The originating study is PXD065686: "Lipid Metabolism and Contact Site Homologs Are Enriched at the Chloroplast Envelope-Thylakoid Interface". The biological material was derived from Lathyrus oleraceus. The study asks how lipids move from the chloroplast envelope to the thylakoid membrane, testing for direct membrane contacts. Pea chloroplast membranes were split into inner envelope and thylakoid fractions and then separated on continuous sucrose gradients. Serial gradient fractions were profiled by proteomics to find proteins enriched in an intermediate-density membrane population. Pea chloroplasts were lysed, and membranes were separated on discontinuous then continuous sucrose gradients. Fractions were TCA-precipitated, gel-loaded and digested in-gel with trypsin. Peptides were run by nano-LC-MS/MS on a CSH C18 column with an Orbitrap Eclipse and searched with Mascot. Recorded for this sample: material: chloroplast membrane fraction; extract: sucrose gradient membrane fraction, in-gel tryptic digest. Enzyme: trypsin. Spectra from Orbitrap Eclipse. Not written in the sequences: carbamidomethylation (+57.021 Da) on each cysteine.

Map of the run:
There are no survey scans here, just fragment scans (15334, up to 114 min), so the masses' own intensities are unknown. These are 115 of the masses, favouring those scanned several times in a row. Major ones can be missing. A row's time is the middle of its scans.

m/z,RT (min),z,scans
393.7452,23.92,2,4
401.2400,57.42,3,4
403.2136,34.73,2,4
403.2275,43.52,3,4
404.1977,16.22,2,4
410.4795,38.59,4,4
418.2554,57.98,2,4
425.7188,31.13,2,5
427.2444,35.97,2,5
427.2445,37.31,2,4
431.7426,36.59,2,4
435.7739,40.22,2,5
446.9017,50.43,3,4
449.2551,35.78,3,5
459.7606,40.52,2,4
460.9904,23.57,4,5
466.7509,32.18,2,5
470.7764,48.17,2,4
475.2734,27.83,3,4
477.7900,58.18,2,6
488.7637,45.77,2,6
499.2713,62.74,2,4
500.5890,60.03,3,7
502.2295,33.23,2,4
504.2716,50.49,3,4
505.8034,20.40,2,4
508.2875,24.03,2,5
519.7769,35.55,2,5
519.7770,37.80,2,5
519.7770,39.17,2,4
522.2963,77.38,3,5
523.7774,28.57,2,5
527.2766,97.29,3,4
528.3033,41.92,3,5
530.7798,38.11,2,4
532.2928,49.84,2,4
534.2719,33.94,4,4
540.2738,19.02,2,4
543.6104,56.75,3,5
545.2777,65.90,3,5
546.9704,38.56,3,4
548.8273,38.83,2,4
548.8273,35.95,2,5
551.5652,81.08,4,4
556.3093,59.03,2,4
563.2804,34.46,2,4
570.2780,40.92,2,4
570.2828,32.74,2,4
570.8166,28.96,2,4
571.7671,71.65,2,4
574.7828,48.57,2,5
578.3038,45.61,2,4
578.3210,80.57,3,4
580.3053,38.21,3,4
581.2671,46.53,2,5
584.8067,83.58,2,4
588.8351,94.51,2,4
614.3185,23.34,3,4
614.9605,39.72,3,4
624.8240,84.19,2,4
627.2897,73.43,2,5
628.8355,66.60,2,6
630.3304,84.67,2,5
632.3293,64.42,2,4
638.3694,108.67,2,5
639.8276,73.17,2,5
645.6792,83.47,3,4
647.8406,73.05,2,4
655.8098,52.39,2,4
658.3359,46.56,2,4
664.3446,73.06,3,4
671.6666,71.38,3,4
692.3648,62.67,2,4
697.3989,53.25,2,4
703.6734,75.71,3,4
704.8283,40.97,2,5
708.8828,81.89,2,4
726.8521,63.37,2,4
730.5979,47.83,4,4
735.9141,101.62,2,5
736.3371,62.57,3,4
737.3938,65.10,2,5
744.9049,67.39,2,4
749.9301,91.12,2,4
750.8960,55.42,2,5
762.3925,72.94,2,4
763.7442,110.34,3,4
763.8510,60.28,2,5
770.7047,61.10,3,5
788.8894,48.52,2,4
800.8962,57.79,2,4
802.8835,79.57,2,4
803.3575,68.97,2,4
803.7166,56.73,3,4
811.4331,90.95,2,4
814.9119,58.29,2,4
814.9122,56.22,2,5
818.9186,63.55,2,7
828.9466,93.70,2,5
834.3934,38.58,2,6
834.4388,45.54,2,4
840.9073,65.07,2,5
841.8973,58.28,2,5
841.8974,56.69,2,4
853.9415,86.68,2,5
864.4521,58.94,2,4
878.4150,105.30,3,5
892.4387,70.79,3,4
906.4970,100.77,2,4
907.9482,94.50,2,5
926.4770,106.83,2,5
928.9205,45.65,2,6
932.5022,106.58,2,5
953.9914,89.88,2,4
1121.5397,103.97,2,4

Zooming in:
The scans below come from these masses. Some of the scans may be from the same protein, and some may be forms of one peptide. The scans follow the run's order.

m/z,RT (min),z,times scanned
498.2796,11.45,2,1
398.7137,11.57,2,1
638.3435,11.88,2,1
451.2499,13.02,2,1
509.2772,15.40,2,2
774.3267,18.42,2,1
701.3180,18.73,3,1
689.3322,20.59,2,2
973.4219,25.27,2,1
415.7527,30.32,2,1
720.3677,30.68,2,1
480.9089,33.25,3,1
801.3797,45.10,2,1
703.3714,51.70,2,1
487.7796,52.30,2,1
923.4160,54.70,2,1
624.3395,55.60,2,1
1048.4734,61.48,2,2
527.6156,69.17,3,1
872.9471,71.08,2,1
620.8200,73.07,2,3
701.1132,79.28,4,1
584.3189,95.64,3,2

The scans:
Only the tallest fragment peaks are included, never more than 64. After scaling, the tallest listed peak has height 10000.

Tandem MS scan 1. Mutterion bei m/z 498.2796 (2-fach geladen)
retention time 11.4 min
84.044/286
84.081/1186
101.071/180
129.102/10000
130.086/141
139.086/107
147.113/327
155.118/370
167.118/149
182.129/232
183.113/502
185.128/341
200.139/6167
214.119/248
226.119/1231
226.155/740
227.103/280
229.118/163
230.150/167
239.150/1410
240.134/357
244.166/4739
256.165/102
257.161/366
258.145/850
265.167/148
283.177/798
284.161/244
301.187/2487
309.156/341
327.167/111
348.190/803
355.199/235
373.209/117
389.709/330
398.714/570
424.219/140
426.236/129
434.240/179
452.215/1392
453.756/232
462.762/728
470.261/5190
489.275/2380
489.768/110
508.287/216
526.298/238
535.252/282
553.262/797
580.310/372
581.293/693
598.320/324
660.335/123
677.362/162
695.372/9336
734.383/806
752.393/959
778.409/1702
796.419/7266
Assignment: AKTPQPEPK (confidence 0.99)
Fragment ions: 84.044 imm. E-H2O, 84.081 imm. K-NH3, 101.071 imm. Q, 129.102 y1-H2O, 130.086 y1-NH3, 147.113 y1, 182.129 b2-H2O, 183.113 b2-NH3, 200.139 b2, 226.119 internal-PQ, 226.155 y2-H2O, 227.103 internal-PE, 230.150 internal-KT, 244.166 y2, 283.177 b3-H2O, 284.161 b3-NH3, 301.187 b3, 309.156 internal-TPQ-H2O, 327.167 internal-TPQ, 348.190 y6^2+, 355.199 y3-H2O, 373.209 y3, 389.709 y7-H2O^2+, 398.714 y7^2+, 424.219 internal-TPQP, 452.215 internal-PQPE, 453.756 y8-H2O^2+, 462.762 y8^2+, 470.261 y4, 489.275 p-H2O^2+, 489.768 p-NH3^2+, 508.287 b5-H2O, 526.298 b5, 580.310 y5-H2O, 581.293 y5-NH3, 598.320 y5, 677.362 y6-H2O, 695.372 y6, 734.383 b7-H2O, 752.393 b7, 778.409 y7-H2O, 796.419 y7

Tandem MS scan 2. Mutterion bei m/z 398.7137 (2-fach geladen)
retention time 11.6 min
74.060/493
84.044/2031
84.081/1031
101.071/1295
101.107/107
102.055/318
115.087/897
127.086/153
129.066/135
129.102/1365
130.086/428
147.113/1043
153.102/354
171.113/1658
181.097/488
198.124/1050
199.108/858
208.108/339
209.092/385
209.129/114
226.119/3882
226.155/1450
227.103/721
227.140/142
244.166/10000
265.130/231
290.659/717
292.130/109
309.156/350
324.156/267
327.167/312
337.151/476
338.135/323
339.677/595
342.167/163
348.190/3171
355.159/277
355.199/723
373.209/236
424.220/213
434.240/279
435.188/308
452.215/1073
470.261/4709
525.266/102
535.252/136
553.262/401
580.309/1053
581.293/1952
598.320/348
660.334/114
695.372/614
Compared with scan 1, the neutral mass is about 199.13 Da lighter. Shared peaks include that scan's y1, y2, y3, y4, y5, y6 and y6^2+. Moved by the same mass: scan 1's b5 to 327.167 (b3 here), b7 to 553.262 (b5 here).
Assignment: TPQPEPK (confidence 0.99)
Fragment ions: 74.060 a1, 84.044 imm. E-H2O, 84.081 imm. K-NH3, 101.071 imm. Q, 101.107 imm. K, 102.055 imm. E, 129.102 y1-H2O, 130.086 y1-NH3, 147.113 y1, 171.113 a2, 181.097 b2-H2O, 198.124 internal-PQ-CO, 199.108 b2, 209.092 internal-PE-H2O, 226.119 internal-PQ, 226.155 y2-H2O, 227.103 internal-PE, 227.140 y2-NH3, 244.166 y2, 290.659 y5-H2O^2+, 309.156 b3-H2O, 324.156 internal-PEP, 327.167 b3, 337.151 internal-QPE-H2O, 339.677 y6-NH3^2+, 348.190 y6^2+, 355.159 internal-QPE, 355.199 y3-H2O, 373.209 y3, 424.220 b4, 452.215 internal-PQPE, 470.261 y4, 525.266 a5, 535.252 b5-H2O, 553.262 b5, 580.309 y5-H2O, 581.293 y5-NH3, 598.320 y5, 695.372 y6

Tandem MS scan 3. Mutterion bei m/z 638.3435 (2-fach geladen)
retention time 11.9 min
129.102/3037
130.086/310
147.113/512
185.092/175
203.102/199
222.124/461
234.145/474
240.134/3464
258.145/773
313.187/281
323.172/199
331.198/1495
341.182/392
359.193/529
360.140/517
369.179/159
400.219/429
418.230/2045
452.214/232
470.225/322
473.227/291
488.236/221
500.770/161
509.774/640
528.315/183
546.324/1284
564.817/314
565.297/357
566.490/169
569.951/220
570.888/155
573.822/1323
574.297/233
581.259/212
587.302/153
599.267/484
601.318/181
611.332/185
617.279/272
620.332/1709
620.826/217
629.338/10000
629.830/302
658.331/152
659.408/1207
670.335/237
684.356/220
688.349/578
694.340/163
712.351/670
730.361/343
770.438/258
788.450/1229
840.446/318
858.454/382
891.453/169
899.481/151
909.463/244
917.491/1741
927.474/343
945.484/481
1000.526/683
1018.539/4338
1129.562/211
Assignment: EKTEEIKSPSK (confidence 0.99)
Fragment ions: 129.102 y1-H2O, 130.086 y1-NH3, 147.113 y1, 185.092 internal-SP, 234.145 y2, 240.134 b2-H2O, 258.145 b2, 313.187 y3-H2O, 331.198 y3, 341.182 b3-H2O, 359.193 b3, 360.140 internal-TEE, 400.219 y4-H2O, 418.230 y4, 470.225 b4-H2O, 473.227 internal-TEEI, 488.236 b4, 500.770 y9-H2O^2+, 509.774 y9^2+, 528.315 y5-H2O, 546.324 y5, 564.817 y10-H2O^2+, 573.822 y10^2+, 599.267 b5-H2O, 617.279 b5, 629.338 p-H2O^2+, 629.830 p-NH3^2+, 659.408 y6, 712.351 b6-H2O, 730.361 b6, 770.438 y7-H2O, 788.450 y7, 840.446 b7-H2O, 858.454 b7, 899.481 y8-H2O, 917.491 y8, 927.474 b8-H2O, 945.484 b8, 1000.526 y9-H2O, 1018.539 y9

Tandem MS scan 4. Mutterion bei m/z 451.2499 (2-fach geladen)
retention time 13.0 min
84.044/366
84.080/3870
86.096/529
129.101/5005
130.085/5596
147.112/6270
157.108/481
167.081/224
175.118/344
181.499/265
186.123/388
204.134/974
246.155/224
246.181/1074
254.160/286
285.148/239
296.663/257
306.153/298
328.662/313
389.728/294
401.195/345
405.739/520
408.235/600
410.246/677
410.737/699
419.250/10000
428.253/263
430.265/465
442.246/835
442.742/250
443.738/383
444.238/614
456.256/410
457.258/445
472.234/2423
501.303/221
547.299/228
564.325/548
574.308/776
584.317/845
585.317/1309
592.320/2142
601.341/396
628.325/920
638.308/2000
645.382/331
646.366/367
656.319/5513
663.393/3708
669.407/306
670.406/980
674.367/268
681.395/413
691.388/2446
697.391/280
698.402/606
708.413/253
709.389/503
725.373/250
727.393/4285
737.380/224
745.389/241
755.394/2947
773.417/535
Assignment: RPM[Oxidation]APSVK (confidence 0.99)
Fragment ions: 84.080 imm. K-NH3, 129.101 y1-H2O, 130.085 y1-NH3, 147.112 y1, 246.181 y2, 254.160 b2, 285.148 b5^2+, 328.662 b6^2+, 401.195 b3, 408.235 b4-CH4SO, 419.250 p-CH4SO^2+, 430.265 y4, 442.246 p-H2O^2+, 444.238 a4, 472.234 b4, 501.303 y5, 592.320 b6-CH4SO, 628.325 a6, 638.308 b6-H2O, 656.319 b6, 681.395 y7-CH4SO, 691.388 b7-CH4SO, 727.393 a7, 737.380 b7-H2O, 745.389 y7, 755.394 b7

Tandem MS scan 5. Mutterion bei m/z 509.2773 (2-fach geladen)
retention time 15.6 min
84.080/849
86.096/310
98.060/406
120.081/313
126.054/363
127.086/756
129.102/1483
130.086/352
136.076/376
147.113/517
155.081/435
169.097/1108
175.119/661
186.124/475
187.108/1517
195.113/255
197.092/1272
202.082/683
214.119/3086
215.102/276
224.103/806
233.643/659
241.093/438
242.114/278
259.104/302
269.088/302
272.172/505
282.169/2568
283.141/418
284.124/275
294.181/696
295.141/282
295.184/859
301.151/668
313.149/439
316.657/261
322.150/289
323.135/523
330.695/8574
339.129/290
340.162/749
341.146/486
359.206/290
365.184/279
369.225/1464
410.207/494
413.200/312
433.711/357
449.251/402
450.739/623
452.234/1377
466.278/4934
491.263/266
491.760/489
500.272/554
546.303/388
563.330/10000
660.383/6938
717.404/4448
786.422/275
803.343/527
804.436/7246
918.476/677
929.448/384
Assignment: VNSGPPPPPR (confidence 0.99)
Fragment ions: 127.086 internal-GP-CO, 155.081 internal-GP, 175.119 y1, 186.124 a2, 195.113 internal-PP, 197.092 b2-NH3, 202.082 internal-NS, 214.119 b2, 224.103 internal-SGP-H2O, 241.093 internal-NSG-H2O, 242.114 internal-SGP, 259.104 internal-NSG, 272.172 y2, 282.169 y5^2+, 283.141 b3-H2O, 284.124 b3-NH3, 301.151 b3, 330.695 y6^2+, 340.162 b4-H2O, 341.146 b4-NH3, 359.206 y7^2+, 369.225 y3, 449.251 y4-NH3, 450.739 y9-H2O^2+, 466.278 y4, 500.272 p-H2O^2+, 546.303 y5-NH3, 563.330 y5, 660.383 y6, 717.404 y7, 786.422 y8-H2O, 804.436 y8, 918.476 y9

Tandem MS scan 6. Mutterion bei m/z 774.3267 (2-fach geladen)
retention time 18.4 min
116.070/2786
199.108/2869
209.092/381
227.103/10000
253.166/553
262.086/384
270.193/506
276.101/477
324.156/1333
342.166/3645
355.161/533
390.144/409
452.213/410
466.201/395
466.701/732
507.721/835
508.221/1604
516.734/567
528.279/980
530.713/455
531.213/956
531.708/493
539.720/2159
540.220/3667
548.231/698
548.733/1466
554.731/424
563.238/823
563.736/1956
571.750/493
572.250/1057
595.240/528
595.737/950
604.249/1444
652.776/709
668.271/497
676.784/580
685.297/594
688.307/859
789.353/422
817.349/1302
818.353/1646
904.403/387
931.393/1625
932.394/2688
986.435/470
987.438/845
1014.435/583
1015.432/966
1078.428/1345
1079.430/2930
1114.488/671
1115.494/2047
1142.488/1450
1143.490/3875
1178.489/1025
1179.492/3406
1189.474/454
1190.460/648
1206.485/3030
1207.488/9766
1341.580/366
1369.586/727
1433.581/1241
Assignment: IREECENM[Oxidation]QPEP (confidence 0.99)
Fragment ions: 116.070 y1, 227.103 y2-H2O, 253.166 b2-NH3, 270.193 b2, 324.156 y3-H2O, 342.166 y3, 355.161 internal-QPE, 390.144 internal-NM[Oxidation]Q, 452.213 y4-H2O, 466.201 b7^2+, 528.279 b4, 530.713 b8-H2O^2+, 539.720 b8^2+, 595.240 b9-NH3^2+, 688.307 b5, 789.353 a6, 817.349 b6, 931.393 b7, 1014.435 b8-CH4SO, 1078.428 b8, 1142.488 b9-CH4SO, 1178.489 a9, 1189.474 b9-NH3, 1206.485 b9

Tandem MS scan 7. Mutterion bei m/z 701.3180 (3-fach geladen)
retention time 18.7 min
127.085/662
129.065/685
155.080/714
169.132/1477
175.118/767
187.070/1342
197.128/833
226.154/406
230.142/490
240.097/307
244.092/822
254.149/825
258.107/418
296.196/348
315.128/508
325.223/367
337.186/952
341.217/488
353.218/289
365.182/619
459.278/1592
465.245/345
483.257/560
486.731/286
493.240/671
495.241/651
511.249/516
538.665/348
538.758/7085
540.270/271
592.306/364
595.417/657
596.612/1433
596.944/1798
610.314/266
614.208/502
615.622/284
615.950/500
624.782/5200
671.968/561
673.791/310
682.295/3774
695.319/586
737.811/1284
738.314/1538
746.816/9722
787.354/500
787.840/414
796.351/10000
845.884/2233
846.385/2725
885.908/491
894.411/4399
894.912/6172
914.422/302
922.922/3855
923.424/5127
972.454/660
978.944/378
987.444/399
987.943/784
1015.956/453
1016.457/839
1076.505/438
Assignment: AGEGPVVEDGDSPSSGSDQRR (confidence 0.99)
Fragment ions: 127.085 internal-GP-CO, 129.065 b2, 155.080 internal-GP, 169.132 internal-PV-CO, 175.118 y1, 187.070 internal-GE, 197.128 internal-PV, 230.142 y3^2+, 240.097 b3-H2O, 244.092 internal-DQ, 254.149 internal-GPV, 258.107 b3, 296.196 internal-PVV, 315.128 b4, 353.218 internal-GPVV, 459.278 y3, 483.257 a6, 486.731 y9-NH3^2+, 493.240 b6-H2O, 495.241 y9^2+, 511.249 b6, 538.758 y10^2+, 592.306 b7-H2O, 610.314 b7, 624.782 y12^2+, 682.295 y13^2+, 695.319 p-H2O^3+, 737.811 y14-H2O^2+, 738.314 y14-H2O^2+ isotope, 746.816 y14^2+, 787.840 y15-NH3^2+, 796.351 y15^2+, 845.884 y16^2+, 846.385 y16^2+ isotope, 894.411 y17^2+, 894.912 y17^2+ isotope, 922.922 y18^2+, 923.424 y18^2+ isotope, 972.454 y9-NH3, 987.444 y19^2+, 987.943 y19^2+ isotope, 1015.956 y20^2+, 1016.457 y20^2+ isotope, 1076.505 y10

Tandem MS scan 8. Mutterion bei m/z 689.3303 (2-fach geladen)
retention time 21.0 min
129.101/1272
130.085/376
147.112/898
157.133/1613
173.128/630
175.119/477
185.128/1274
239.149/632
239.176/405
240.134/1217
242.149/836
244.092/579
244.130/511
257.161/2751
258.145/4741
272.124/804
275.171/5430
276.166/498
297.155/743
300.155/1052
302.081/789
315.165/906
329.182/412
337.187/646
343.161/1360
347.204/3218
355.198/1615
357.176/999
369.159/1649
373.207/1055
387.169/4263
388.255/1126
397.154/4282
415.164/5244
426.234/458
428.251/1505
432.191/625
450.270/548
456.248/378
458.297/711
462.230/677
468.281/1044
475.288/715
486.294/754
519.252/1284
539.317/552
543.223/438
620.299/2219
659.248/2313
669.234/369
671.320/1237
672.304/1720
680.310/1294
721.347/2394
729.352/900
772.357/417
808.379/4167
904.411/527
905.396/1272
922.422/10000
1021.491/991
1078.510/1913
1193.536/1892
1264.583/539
Assignment: unassigned

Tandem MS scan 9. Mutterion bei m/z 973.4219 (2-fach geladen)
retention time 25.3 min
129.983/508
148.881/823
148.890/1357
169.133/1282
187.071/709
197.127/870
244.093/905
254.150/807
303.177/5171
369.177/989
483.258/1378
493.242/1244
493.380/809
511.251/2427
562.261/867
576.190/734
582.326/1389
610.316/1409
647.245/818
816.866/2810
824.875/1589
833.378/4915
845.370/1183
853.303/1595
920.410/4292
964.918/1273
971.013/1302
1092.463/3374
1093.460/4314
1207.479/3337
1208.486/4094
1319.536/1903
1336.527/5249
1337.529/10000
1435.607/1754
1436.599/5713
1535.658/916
Relative to scan 7, the neutral mass is about 156.10 Da lighter. Shared peaks include scan 7's b6 and b7. Moved by the same mass: scan 7's y3 to 303.177 (y2 here), y10 to 920.410 (y9 here).
Assignment: AGEGPVVEDGDSPSSGSDQR (confidence 0.90)
Fragment ions: 169.133 internal-PV-CO, 187.071 internal-GE, 197.127 internal-PV, 244.093 internal-DQ, 254.150 internal-GPV, 303.177 y2, 483.258 a6, 493.242 b6-H2O, 511.251 b6, 562.261 y5, 582.326 a7, 610.316 b7, 833.378 y8, 920.410 y9, 964.918 p-NH3^2+, 1092.463 y11, 1093.460 y11 isotope, 1207.479 y12, 1208.486 y12 isotope, 1336.527 y13, 1435.607 y14

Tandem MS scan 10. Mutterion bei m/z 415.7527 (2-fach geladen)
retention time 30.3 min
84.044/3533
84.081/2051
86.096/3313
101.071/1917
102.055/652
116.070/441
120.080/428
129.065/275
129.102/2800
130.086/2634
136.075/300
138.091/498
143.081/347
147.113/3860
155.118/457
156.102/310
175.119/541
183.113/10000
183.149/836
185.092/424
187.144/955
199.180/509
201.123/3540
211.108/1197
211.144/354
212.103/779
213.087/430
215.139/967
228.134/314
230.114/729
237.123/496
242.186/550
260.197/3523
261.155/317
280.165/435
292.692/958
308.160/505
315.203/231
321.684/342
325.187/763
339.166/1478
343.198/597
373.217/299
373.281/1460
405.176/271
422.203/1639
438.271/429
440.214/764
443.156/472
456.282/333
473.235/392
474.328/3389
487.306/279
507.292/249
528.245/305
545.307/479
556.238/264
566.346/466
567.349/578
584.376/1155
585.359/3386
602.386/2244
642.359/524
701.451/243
Assignment: EVQTLLK (confidence 0.99)
Fragment ions: 84.044 imm. E-H2O, 84.081 imm. K-NH3, 86.096 imm. L/I, 101.071 imm. Q, 102.055 a1, 129.102 y1-H2O, 130.086 y1-NH3, 147.113 y1, 187.144 internal-TL-CO, 201.123 a2, 211.108 b2-H2O, 212.103 internal-QT-H2O, 215.139 internal-TL, 228.134 internal-VQ, 230.114 internal-QT, 242.186 y2-H2O, 260.197 y2, 292.692 y5-H2O^2+, 325.187 internal-QTL-H2O, 339.166 b3-H2O, 343.198 internal-QTL, 373.281 y3, 440.214 b4-H2O, 456.282 internal-QTLL, 474.328 y4, 584.376 y5-H2O, 585.359 y5-NH3, 602.386 y5, 701.451 y6

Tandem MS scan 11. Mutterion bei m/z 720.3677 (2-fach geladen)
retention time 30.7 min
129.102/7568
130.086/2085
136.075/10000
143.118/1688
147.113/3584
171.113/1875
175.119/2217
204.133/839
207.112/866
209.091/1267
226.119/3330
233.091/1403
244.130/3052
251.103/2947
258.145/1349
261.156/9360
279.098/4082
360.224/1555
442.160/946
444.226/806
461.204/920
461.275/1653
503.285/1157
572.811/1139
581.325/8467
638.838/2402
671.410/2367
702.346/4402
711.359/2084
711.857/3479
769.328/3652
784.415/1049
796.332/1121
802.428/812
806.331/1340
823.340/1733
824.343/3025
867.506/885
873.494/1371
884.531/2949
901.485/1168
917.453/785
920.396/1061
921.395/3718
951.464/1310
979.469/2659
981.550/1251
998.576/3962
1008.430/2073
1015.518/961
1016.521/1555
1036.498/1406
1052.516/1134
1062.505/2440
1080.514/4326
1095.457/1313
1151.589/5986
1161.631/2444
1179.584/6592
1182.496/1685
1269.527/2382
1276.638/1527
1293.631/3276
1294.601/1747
Assignment: YDYNGRPLTVNK (confidence 0.99)
Fragment ions: 129.102 y1-H2O, 130.086 y1-NH3, 136.075 imm. Y, 147.113 y1, 244.130 y2-NH3, 251.103 a2, 261.156 y2, 279.098 b2, 360.224 y3, 442.160 b3, 461.275 y4, 572.811 y10-NH3^2+, 581.325 y10^2+, 638.838 y11^2+, 671.410 y6, 711.359 p-H2O^2+, 711.857 p-NH3^2+, 769.328 b6, 867.506 y8-NH3, 884.531 y8, 951.464 a8, 979.469 b8, 981.550 y9-NH3, 998.576 y9, 1052.516 a9, 1062.505 b9-H2O, 1080.514 b9, 1151.589 a10, 1161.631 y10, 1179.584 b10, 1293.631 b11

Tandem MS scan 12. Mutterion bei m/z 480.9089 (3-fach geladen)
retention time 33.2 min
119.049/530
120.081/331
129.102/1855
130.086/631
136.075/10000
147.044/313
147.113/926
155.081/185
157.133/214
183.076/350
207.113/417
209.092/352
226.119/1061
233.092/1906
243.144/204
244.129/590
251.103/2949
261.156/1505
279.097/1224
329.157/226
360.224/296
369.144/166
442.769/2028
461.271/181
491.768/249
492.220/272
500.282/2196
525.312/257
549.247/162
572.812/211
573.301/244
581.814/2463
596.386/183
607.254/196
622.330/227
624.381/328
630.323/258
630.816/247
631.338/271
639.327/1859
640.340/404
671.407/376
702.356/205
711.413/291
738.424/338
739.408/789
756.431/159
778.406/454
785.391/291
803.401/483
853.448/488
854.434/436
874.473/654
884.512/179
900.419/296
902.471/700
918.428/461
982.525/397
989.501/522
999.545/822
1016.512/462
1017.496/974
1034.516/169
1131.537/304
Relative to scan 11, this peptide measures about 0.98 Da heavier. The peaks in common include scan 11's b2, y1, y2, y3, y4 and y6. Moved by the same mass, divided by the ion's charge: that scan's y10^2+ to 581.814, y11^2+ to 639.327.
Assignment: YDYN[Deamidated]GRPLTVNK (confidence 0.99)
Fragment ions: 129.102 y1-H2O, 130.086 y1-NH3, 136.075 imm. Y, 147.113 y1, 243.144 y2-H2O, 244.129 y2-NH3, 251.103 a2, 261.156 y2, 279.097 b2, 329.157 internal-N[Deamidated]GR, 360.224 y3, 442.769 y8^2+, 461.271 y4, 491.768 y9-NH3^2+, 492.220 internal-YN[Deamidated]GR, 500.282 y9^2+, 572.812 y10-H2O^2+, 573.301 y10-NH3^2+, 581.814 y10^2+, 630.323 y11-H2O^2+, 630.816 y11-NH3^2+, 639.327 y11^2+, 671.407 y6, 982.525 y9-NH3

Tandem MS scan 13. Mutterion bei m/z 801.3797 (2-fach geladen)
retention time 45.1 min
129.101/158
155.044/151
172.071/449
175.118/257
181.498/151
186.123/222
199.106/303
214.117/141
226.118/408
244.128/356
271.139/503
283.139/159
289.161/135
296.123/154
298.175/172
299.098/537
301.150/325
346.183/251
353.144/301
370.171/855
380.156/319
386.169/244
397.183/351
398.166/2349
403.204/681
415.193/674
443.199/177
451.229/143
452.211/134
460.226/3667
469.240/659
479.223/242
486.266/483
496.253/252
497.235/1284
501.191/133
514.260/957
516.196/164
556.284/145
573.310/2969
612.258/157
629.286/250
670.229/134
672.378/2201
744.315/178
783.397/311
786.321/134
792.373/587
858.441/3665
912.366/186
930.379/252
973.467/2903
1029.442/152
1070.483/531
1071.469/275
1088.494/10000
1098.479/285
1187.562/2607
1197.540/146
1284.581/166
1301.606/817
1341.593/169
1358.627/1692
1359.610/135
Assignment: SGVGNVDDGEVLGGGNR (confidence 0.99)
Fragment ions: 172.071 internal-GN, 175.118 y1, 186.123 internal-NV-CO, 214.117 internal-NV, 226.118 b3-H2O, 244.128 b3, 271.139 internal-VGN, 283.139 b4-H2O, 289.161 y2, 301.150 b4, 346.183 y3, 386.169 internal-GNVD, 397.183 b5-H2O, 398.166 b5-NH3, 403.204 y4, 415.193 b5, 443.199 y5-NH3, 460.226 y5, 486.266 a6, 496.253 b6-H2O, 497.235 b6-NH3, 514.260 b6, 556.284 y6-NH3, 573.310 y6, 612.258 b7-NH3, 629.286 b7, 672.378 y7, 744.315 b8, 792.373 p-H2O^2+, 858.441 y9, 912.366 b10-H2O, 930.379 b10, 973.467 y10, 1029.442 b11, 1070.483 y11-H2O, 1071.469 y11-NH3, 1088.494 y11, 1187.562 y12, 1284.581 y13-NH3, 1301.606 y13, 1341.593 y14-NH3, 1358.627 y14

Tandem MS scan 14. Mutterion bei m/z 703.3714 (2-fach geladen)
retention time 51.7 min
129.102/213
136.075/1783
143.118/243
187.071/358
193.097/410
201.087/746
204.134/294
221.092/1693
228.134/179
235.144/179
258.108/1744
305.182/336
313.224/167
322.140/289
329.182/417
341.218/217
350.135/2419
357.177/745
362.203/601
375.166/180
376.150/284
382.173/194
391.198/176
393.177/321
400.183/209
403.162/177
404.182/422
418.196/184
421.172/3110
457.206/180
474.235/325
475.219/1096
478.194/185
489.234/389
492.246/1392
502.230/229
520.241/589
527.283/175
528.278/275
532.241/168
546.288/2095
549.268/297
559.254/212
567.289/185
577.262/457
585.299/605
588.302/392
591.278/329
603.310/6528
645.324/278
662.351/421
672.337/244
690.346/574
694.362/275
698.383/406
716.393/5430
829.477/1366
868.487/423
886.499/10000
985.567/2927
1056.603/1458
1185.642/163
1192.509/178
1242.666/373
Assignment: YGEAVGIIGPSGTGK (confidence 0.99)
Fragment ions: 129.102 y1-H2O, 136.075 imm. Y, 187.071 internal-GE, 193.097 a2, 201.087 internal-EA, 204.134 y2, 221.092 b2, 228.134 internal-AVG, 258.108 internal-GEA, 305.182 y3, 322.140 a3, 341.218 internal-AVGI, 350.135 b3, 357.177 internal-GEAV, 362.203 y4, 393.177 a4, 400.183 internal-PSGTG, 403.162 b4-H2O, 421.172 b4, 492.246 a5, 502.230 b5-H2O, 520.241 b5, 528.278 y6-H2O, 546.288 y6, 549.268 a6, 559.254 b6-H2O, 577.262 b6, 585.299 y7-H2O, 603.310 y7, 662.351 a7, 672.337 b7-H2O, 690.346 b7, 694.362 p-H2O^2+, 698.383 y8-H2O, 716.393 y8, 829.477 y9, 868.487 y10-H2O, 886.499 y10, 985.567 y11, 1056.603 y12, 1185.642 y13, 1242.666 y14

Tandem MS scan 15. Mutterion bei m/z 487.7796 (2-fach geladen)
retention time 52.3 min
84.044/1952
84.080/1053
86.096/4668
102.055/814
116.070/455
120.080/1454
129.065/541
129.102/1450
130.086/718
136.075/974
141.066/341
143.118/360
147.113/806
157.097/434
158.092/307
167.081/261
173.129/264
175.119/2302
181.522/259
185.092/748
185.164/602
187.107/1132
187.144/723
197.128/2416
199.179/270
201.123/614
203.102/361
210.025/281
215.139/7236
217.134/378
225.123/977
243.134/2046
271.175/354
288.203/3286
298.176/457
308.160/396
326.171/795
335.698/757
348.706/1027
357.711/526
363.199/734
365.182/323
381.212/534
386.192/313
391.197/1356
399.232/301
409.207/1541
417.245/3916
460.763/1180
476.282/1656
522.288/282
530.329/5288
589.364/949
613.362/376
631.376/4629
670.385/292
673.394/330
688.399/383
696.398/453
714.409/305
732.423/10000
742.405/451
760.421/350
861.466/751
Assignment: ELTTLEIR (confidence 0.99)
Fragment ions: 84.044 imm. E-H2O, 86.096 imm. L/I, 102.055 a1, 158.092 y1-NH3, 175.119 y1, 185.092 internal-TT-H2O, 203.102 internal-TT, 215.139 a2, 225.123 b2-H2O, 243.134 b2, 271.175 y2-NH3, 288.203 y2, 326.171 b3-H2O, 357.711 y6-H2O^2+, 399.232 y3-H2O, 417.245 y3, 530.329 y4, 613.362 y5-H2O, 631.376 y5, 714.409 y6-H2O, 732.423 y6

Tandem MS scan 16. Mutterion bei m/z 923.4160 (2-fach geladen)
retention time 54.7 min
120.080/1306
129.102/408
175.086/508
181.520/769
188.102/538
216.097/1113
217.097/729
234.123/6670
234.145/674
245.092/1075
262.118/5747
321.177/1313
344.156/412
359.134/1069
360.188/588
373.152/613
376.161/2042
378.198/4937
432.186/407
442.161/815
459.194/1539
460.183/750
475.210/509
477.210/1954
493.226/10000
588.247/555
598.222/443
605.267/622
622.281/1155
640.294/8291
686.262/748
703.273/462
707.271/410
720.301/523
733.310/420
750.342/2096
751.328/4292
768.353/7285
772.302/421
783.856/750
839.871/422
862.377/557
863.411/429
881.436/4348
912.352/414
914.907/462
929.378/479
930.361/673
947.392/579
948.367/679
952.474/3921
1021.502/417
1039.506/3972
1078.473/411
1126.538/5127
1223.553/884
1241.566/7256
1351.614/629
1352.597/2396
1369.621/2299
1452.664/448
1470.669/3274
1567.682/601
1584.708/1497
Assignment: NFNTQDSSAIQFN[Deamidated]GSSK (confidence 0.99)
Fragment ions: 120.080 imm. F, 129.102 y1-H2O, 188.102 internal-NT-CO, 216.097 internal-NT, 234.123 a2, 234.145 y2, 245.092 b2-NH3, 262.118 b2, 321.177 y3, 344.156 internal-NTQ, 359.134 b3-NH3, 360.188 y4-H2O, 376.161 b3, 378.198 y4, 459.194 b4-H2O, 460.183 b4-NH3, 475.210 y5-H2O, 477.210 b4, 493.226 y5, 588.247 b5-NH3, 605.267 b5, 622.281 y6-H2O, 640.294 y6, 703.273 b6-NH3, 720.301 b6, 750.342 y7-H2O, 751.328 y7-NH3, 768.353 y7, 783.856 y15-H2O^2+, 881.436 y8, 914.907 p-NH3^2+, 947.392 b9-H2O, 948.367 b9-NH3, 952.474 y9, 1021.502 y10-H2O, 1039.506 y10, 1078.473 b10, 1126.538 y11, 1223.553 y12-H2O, 1241.566 y12, 1351.614 y13-H2O, 1352.597 y13-NH3, 1369.621 y13, 1452.664 y14-H2O, 1470.669 y14, 1567.682 y15-NH3, 1584.708 y15

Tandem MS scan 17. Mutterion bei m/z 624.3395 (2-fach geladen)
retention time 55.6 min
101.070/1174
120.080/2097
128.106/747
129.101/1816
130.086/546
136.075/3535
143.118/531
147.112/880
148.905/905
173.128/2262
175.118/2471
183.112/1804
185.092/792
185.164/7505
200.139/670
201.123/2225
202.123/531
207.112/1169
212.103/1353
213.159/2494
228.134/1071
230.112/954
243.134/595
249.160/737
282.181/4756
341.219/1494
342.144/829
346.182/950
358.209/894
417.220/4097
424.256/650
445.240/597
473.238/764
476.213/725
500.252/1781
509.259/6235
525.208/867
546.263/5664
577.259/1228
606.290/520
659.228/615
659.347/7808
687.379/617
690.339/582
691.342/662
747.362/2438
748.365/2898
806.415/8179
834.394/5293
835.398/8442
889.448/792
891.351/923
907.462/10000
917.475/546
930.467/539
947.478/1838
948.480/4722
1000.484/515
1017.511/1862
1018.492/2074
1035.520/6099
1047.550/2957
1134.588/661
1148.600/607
Assignment: LVQTFLEANGR (confidence 0.99)
Fragment ions: 101.070 imm. Q, 120.080 imm. F, 175.118 y1, 185.164 a2, 200.139 internal-VQ-CO, 212.103 internal-QT-H2O, 213.159 b2, 228.134 internal-VQ, 230.112 internal-QT, 243.134 internal-LE, 341.219 b3, 346.182 y3, 417.220 y4, 424.256 b4-H2O, 509.259 y9-H2O^2+, 546.263 y5, 659.347 y6, 806.415 y7, 889.448 y8-H2O, 907.462 y8, 1017.511 y9-H2O, 1018.492 y9-NH3, 1035.520 y9, 1134.588 y10
Likely co-fragmented peptide: VTVISGLTGEDR, charge 2, m/z 623.84; its peaks: 201.123 b2, 476.213 y4, 577.259 y5, 690.339 y6, 747.362 y7, 834.394 y8, 947.478 y9

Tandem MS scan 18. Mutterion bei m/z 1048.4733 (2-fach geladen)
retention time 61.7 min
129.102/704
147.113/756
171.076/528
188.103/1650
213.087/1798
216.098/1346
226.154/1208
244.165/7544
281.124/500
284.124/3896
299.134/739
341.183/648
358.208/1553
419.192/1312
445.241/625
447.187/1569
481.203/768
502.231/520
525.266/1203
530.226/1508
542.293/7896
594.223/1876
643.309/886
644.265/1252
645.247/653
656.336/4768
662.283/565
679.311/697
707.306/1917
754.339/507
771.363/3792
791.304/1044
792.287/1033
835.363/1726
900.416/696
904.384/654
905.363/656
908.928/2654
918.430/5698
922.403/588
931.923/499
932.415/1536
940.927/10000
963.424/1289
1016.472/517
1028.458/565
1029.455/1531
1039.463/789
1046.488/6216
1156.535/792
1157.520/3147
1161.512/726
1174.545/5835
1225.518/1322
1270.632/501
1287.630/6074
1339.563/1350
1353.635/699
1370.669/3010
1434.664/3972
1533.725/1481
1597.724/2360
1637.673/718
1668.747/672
Assignment: NTPDAYM[Oxidation]LQQFDNPSNPK (confidence 0.99)
Fragment ions: 129.102 y1-H2O, 147.113 y1, 188.103 a2, 213.087 internal-PD, 216.098 b2, 226.154 y2-H2O, 244.165 y2, 281.124 internal-NPS-H2O, 284.124 internal-PDA, 299.134 internal-NPS, 341.183 y3-NH3, 358.208 y3, 445.241 y4, 447.187 internal-PDAY, 481.203 b5-H2O, 525.266 y5-NH3, 542.293 y5, 594.223 internal-PDAYM[Oxidation], 644.265 b6-H2O, 645.247 b6-NH3, 656.336 y6, 662.283 b6, 707.306 internal-PDAYM[Oxidation]L, 754.339 y7-NH3, 771.363 y7, 791.304 b7-H2O, 792.287 b7-NH3, 900.416 y8-H2O, 904.384 b8-H2O, 905.363 b8-NH3, 908.928 y16-CH4SO^2+, 918.430 y8, 922.403 b8, 931.923 y16-H2O^2+, 932.415 y16-NH3^2+, 940.927 y16^2+, 1016.472 p-CH4SO^2+, 1029.455 y9-NH3, 1039.463 p-H2O^2+, 1046.488 y9, 1156.535 y10-H2O, 1157.520 y10-NH3, 1174.545 y10, 1287.630 y11, 1370.669 y12-CH4SO, 1434.664 y12, 1533.725 y13-CH4SO, 1597.724 y13

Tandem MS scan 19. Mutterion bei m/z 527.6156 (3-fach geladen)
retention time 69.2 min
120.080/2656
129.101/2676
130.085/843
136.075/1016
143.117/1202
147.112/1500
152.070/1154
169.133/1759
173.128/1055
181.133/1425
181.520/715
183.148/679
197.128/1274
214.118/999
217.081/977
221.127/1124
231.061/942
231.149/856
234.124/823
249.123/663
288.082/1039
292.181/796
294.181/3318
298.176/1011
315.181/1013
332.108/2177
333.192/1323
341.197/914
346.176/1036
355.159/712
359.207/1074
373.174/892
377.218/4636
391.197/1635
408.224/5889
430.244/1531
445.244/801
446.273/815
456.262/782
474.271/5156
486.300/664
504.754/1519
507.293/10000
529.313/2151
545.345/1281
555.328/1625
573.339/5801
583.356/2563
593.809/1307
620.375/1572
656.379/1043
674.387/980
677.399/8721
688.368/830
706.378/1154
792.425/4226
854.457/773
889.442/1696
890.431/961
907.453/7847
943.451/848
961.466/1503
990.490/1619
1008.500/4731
Assignment: KTFPVTN[Deamidated]DGLVNFK (confidence 0.99)
Fragment ions: 120.080 imm. F, 129.101 y1-H2O, 130.085 y1-NH3, 147.112 y1, 169.133 internal-PV-CO, 197.128 internal-PV, 214.118 internal-VN, 217.081 internal-TN[Deamidated], 221.127 internal-TF-CO, 231.061 internal-N[Deamidated]D, 249.123 internal-TF, 288.082 internal-N[Deamidated]DG, 294.181 y2, 298.176 internal-PVT, 332.108 internal-TN[Deamidated]D, 346.176 internal-TFP, 359.207 b3-H2O, 377.218 b3, 391.197 y3-NH3, 408.224 y3, 445.244 internal-TFPV, 446.273 a4, 456.262 b4-H2O, 474.271 b4, 504.754 y9^2+, 507.293 y4, 545.345 a5, 555.328 b5-H2O, 573.339 b5, 593.809 y11-H2O^2+, 620.375 y5, 656.379 b6-H2O, 674.387 b6, 677.399 y6, 792.425 y7, 889.442 y8-H2O, 890.431 y8-NH3, 907.453 y8, 943.451 b9-H2O, 961.466 b9, 990.490 y9-H2O, 1008.500 y9

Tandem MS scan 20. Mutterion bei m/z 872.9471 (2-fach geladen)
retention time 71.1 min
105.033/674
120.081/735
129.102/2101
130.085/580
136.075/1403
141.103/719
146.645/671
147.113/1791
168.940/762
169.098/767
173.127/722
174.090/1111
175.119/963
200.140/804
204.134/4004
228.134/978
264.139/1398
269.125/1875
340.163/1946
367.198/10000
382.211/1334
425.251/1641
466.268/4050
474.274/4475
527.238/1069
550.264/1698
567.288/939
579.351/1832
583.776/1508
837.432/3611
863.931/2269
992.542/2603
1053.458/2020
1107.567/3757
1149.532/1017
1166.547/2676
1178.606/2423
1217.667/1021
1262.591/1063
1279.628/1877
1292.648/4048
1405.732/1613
Assignment: APGNLNADGENLLVYGK (confidence 0.99)
Fragment ions: 129.102 y1-H2O, 130.085 y1-NH3, 136.075 imm. Y, 141.103 a2, 147.113 y1, 169.098 b2, 200.140 internal-NL-CO, 204.134 y2, 228.134 internal-NL, 269.125 internal-PGN, 340.163 b4, 367.198 y3, 382.211 internal-PGNL, 466.268 y4, 550.264 b6-NH3, 567.288 b6, 579.351 y5, 837.432 y16^2+, 992.542 y9, 1053.458 b11, 1107.567 y10, 1166.547 b12, 1178.606 y11, 1262.591 b13-NH3, 1279.628 b13, 1292.648 y12, 1405.732 y13

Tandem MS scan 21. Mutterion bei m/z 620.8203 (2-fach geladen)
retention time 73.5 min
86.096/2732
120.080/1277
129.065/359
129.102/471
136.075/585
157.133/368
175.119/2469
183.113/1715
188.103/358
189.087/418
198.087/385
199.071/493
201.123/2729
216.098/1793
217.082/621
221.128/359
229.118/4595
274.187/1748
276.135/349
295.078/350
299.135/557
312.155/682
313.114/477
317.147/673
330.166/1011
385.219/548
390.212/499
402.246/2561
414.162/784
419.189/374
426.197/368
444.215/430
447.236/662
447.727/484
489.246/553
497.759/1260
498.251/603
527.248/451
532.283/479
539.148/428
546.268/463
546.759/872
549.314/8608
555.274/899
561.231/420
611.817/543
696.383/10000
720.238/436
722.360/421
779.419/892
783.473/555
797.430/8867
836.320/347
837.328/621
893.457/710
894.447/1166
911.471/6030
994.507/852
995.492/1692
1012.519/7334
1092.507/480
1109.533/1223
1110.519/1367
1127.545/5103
Assignment: IDTNTFFQVR (confidence 0.99)
Fragment ions: 86.096 imm. L/I, 120.080 imm. F, 175.119 y1, 188.103 internal-TN-CO, 189.087 internal-DT-CO, 198.087 internal-TN-H2O, 199.071 internal-DT-H2O, 201.123 a2, 216.098 internal-TN, 217.082 internal-DT, 229.118 b2, 274.187 y2, 276.135 internal-FQ, 299.135 internal-TNT-H2O, 312.155 b3-H2O, 317.147 internal-TNT, 330.166 b3, 385.219 y3-NH3, 390.212 y6-H2O^2+, 402.246 y3, 426.197 b4-H2O, 447.236 y7-H2O^2+, 447.727 y7-NH3^2+, 497.759 y8-H2O^2+, 498.251 y8-NH3^2+, 527.248 b5-H2O, 532.283 y4-NH3, 549.314 y4, 555.274 y9-H2O^2+, 611.817 p-H2O^2+, 696.383 y5, 779.419 y6-H2O, 797.430 y6, 893.457 y7-H2O, 894.447 y7-NH3, 911.471 y7, 994.507 y8-H2O, 995.492 y8-NH3, 1012.519 y8, 1109.533 y9-H2O, 1110.519 y9-NH3, 1127.545 y9

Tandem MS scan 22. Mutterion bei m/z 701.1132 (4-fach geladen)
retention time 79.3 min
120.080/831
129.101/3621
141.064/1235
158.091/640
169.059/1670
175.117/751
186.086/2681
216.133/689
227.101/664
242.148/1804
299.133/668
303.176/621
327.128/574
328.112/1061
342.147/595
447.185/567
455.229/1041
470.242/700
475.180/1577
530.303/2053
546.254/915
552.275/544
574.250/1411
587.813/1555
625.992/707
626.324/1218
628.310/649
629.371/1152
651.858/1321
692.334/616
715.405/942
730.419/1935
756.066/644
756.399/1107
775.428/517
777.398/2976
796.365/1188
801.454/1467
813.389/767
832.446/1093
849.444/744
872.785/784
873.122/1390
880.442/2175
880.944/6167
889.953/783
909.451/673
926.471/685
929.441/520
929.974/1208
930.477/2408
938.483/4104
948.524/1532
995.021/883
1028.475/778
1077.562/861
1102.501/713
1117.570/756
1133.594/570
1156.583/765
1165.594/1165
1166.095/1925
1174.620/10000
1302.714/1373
Assignment: ANASKPPM[Oxidation]LPDDFVKPEFATVNIQR (confidence 0.99)
Fragment ions: 120.080 imm. F, 158.091 a2, 169.059 b2-NH3, 175.117 y1, 186.086 b2, 216.133 internal-SK, 227.101 internal-PE, 242.148 internal-IQ, 303.176 y2, 327.128 b4-NH3, 328.112 internal-PDD, 342.147 internal-PPM[Oxidation], 455.229 b5-NH3, 470.242 internal-KPPM[Oxidation], 475.180 internal-PDDF, 530.303 y4, 546.254 internal-PEFAT, 552.275 b6-NH3, 574.250 internal-PDDFV, 587.813 y10^2+, 625.992 y16^3+, 626.324 y16^3+ isotope, 629.371 y5, 651.858 y11^2+, 730.419 y6, 777.398 y20^3+, 796.365 b8-NH3, 801.454 y7, 813.389 b8, 832.446 y14^2+, 872.785 y23^3+, 873.122 y23^3+ isotope, 880.944 y15-H2O^2+, 889.953 y15^2+, 909.451 b9-NH3, 926.471 b9, 929.974 y16-NH3^2+, 930.477 y16-NH3^2+ isotope, 938.483 y16^2+, 948.524 y8, 995.021 y17^2+, 1077.562 y9, 1133.594 y20-CH4SO^2+, 1156.583 y20-H2O^2+, 1165.594 y20^2+, 1166.095 y20^2+ isotope, 1174.620 y10, 1302.714 y11

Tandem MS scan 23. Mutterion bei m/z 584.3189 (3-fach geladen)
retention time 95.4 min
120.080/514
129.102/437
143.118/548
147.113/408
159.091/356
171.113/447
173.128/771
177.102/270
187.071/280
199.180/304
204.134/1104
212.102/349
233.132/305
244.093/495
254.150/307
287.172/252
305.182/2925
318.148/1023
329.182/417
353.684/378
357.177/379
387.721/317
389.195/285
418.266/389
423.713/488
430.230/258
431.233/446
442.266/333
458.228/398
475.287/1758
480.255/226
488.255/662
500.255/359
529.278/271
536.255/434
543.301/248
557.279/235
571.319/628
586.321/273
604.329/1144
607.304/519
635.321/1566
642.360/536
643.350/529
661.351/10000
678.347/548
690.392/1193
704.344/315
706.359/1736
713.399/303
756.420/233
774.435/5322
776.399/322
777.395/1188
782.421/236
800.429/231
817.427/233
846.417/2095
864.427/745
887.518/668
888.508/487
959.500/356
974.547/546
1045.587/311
Assignment: VAM[Oxidation]IGFAASILGEGITGK (confidence 0.99)
Fragment ions: 120.080 imm. F, 129.102 y1-H2O, 143.118 a2, 147.113 y1, 171.113 b2, 187.071 internal-GE, 204.134 y2, 244.093 internal-GEG, 254.150 b3-CH4SO, 287.172 y3-H2O, 305.182 y3, 318.148 b3, 329.182 internal-GITG, 357.177 internal-LGEG, 387.721 y8^2+, 418.266 y4, 431.233 b4, 475.287 y5, 488.255 b5, 586.321 y6-H2O, 604.329 y6, 635.321 b6, 642.360 b7-CH4SO, 661.351 y7, 706.359 b7, 713.399 b8-CH4SO, 756.420 y8-H2O, 774.435 y8, 777.395 b8, 800.429 b9-CH4SO, 817.427 y17-H2O^2+, 846.417 b9-H2O, 864.427 b9, 887.518 y9, 959.500 b10-H2O, 974.547 y10, 1045.587 y11

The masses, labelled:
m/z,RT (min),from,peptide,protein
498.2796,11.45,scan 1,AKTPQPEPK,Phosphate transporter (A0A9D5AUP7)
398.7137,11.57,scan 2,TPQPEPK,Phosphate transporter (A0A9D5AUP7)
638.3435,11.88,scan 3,EKTEEIKSPSK,DUF1279 domain-containing protein (A0A9D4VSM0)
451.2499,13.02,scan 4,RPM[Oxidation]APSVK,Light-harvesting complex-like protein ohp2 (A0A9D5A721)
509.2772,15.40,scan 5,VNSGPPPPPR,RNA-binding protein cp29b (A0A9D4W3X4)
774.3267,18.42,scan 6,IREECENM[Oxidation]QPEP,Cysteine synthase (A0A9D4VMZ2)
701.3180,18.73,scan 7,AGEGPVVEDGDSPSSGSDQRR,ATP-dependent zinc metalloprotease FTSH 9 (A0A9D4WTE8)
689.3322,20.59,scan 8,unassigned,-
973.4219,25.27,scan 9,AGEGPVVEDGDSPSSGSDQR,ATP-dependent zinc metalloprotease FTSH 9 (A0A9D4WTE8)
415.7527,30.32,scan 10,EVQTLLK,ATP-dependent zinc metalloprotease FTSH 9 (A0A9D4WTE8)
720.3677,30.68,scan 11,YDYNGRPLTVNK,RRM domain-containing protein (A0A9D4WST4)
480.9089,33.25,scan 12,YDYN[Deamidated]GRPLTVNK,RRM domain-containing protein (A0A9D4WST4)
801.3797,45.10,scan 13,SGVGNVDDGEVLGGGNR,ATP-dependent zinc metalloprotease FTSH 9 (A0A9D4WTE8)
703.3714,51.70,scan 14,YGEAVGIIGPSGTGK,Protein TRIGALACTOSYLDIACYLGLYCEROL 3 (A0A9D4XVZ3)
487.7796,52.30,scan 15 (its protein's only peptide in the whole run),ELTTLEIR,Transcription termination factor mterf5 (A0A9D5BMZ1) (rests on one peptide)
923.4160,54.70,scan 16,NFNTQDSSAIQFN[Deamidated]GSSK,Protein TRIGALACTOSYLDIACYLGLYCEROL 3 (A0A9D4XVZ3)
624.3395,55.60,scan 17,LVQTFLEANGR,magnesium chelatase (A0A9D4W9D3)
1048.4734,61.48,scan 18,NTPDAYM[Oxidation]LQQFDNPSNPK,Cysteine synthase (A0A9D4VMZ2)
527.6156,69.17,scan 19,KTFPVTN[Deamidated]DGLVNFK,OEP21
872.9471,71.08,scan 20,APGNLNADGENLLVYGK,magnesium chelatase (A0A9D4W9D3)
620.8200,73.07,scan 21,IDTNTFFQVR,OEP21
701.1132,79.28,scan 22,ANASKPPM[Oxidation]LPDDFVKPEFATVNIQR,Rieske domain-containing protein (A0A9D4VT61)
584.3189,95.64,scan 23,VAM[Oxidation]IGFAASILGEGITGK,"Photosystem II 22 kDa protein, chloroplastic (A0A0N7BU01)"

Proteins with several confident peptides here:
- Scans 1 and 2: 2 peptides of Phosphate transporter (KIW84_043429, A0A9D5AUP7). These scans cover residues 413-421 of its 615 residues.
- Scans 6 and 18: 2 peptides of Cysteine synthase (KIW84_073094, A0A9D4VMZ2). These scans cover residues 201-218 and 374-385 of its 385 residues.
- Scans 7, 9, 10 and 13: 4 peptides of ATP-dependent zinc metalloprotease FTSH 9 (KIW84_054568, A0A9D4WTE8). These scans cover residues 79-99, 193-209 and 716-722 of its 802 residues.
- Scans 14 and 16: 2 peptides of Protein TRIGALACTOSYLDIACYLGLYCEROL 3 (KIW84_033443, A0A9D4XVZ3). These scans cover residues 53-69 and 111-125 of its 347 residues.
- Scans 17 and 20: 2 peptides of magnesium chelatase (KIW84_062817, A0A9D4W9D3). These scans cover residues 598-614 and 1344-1354 of its 1383 residues.
- Scans 19 and 21: 2 peptides of Outer envelope pore protein 21, chloroplastic (OEP21, Q9SM57). These scans cover residues 24-33 and 91-104 of its 177 residues.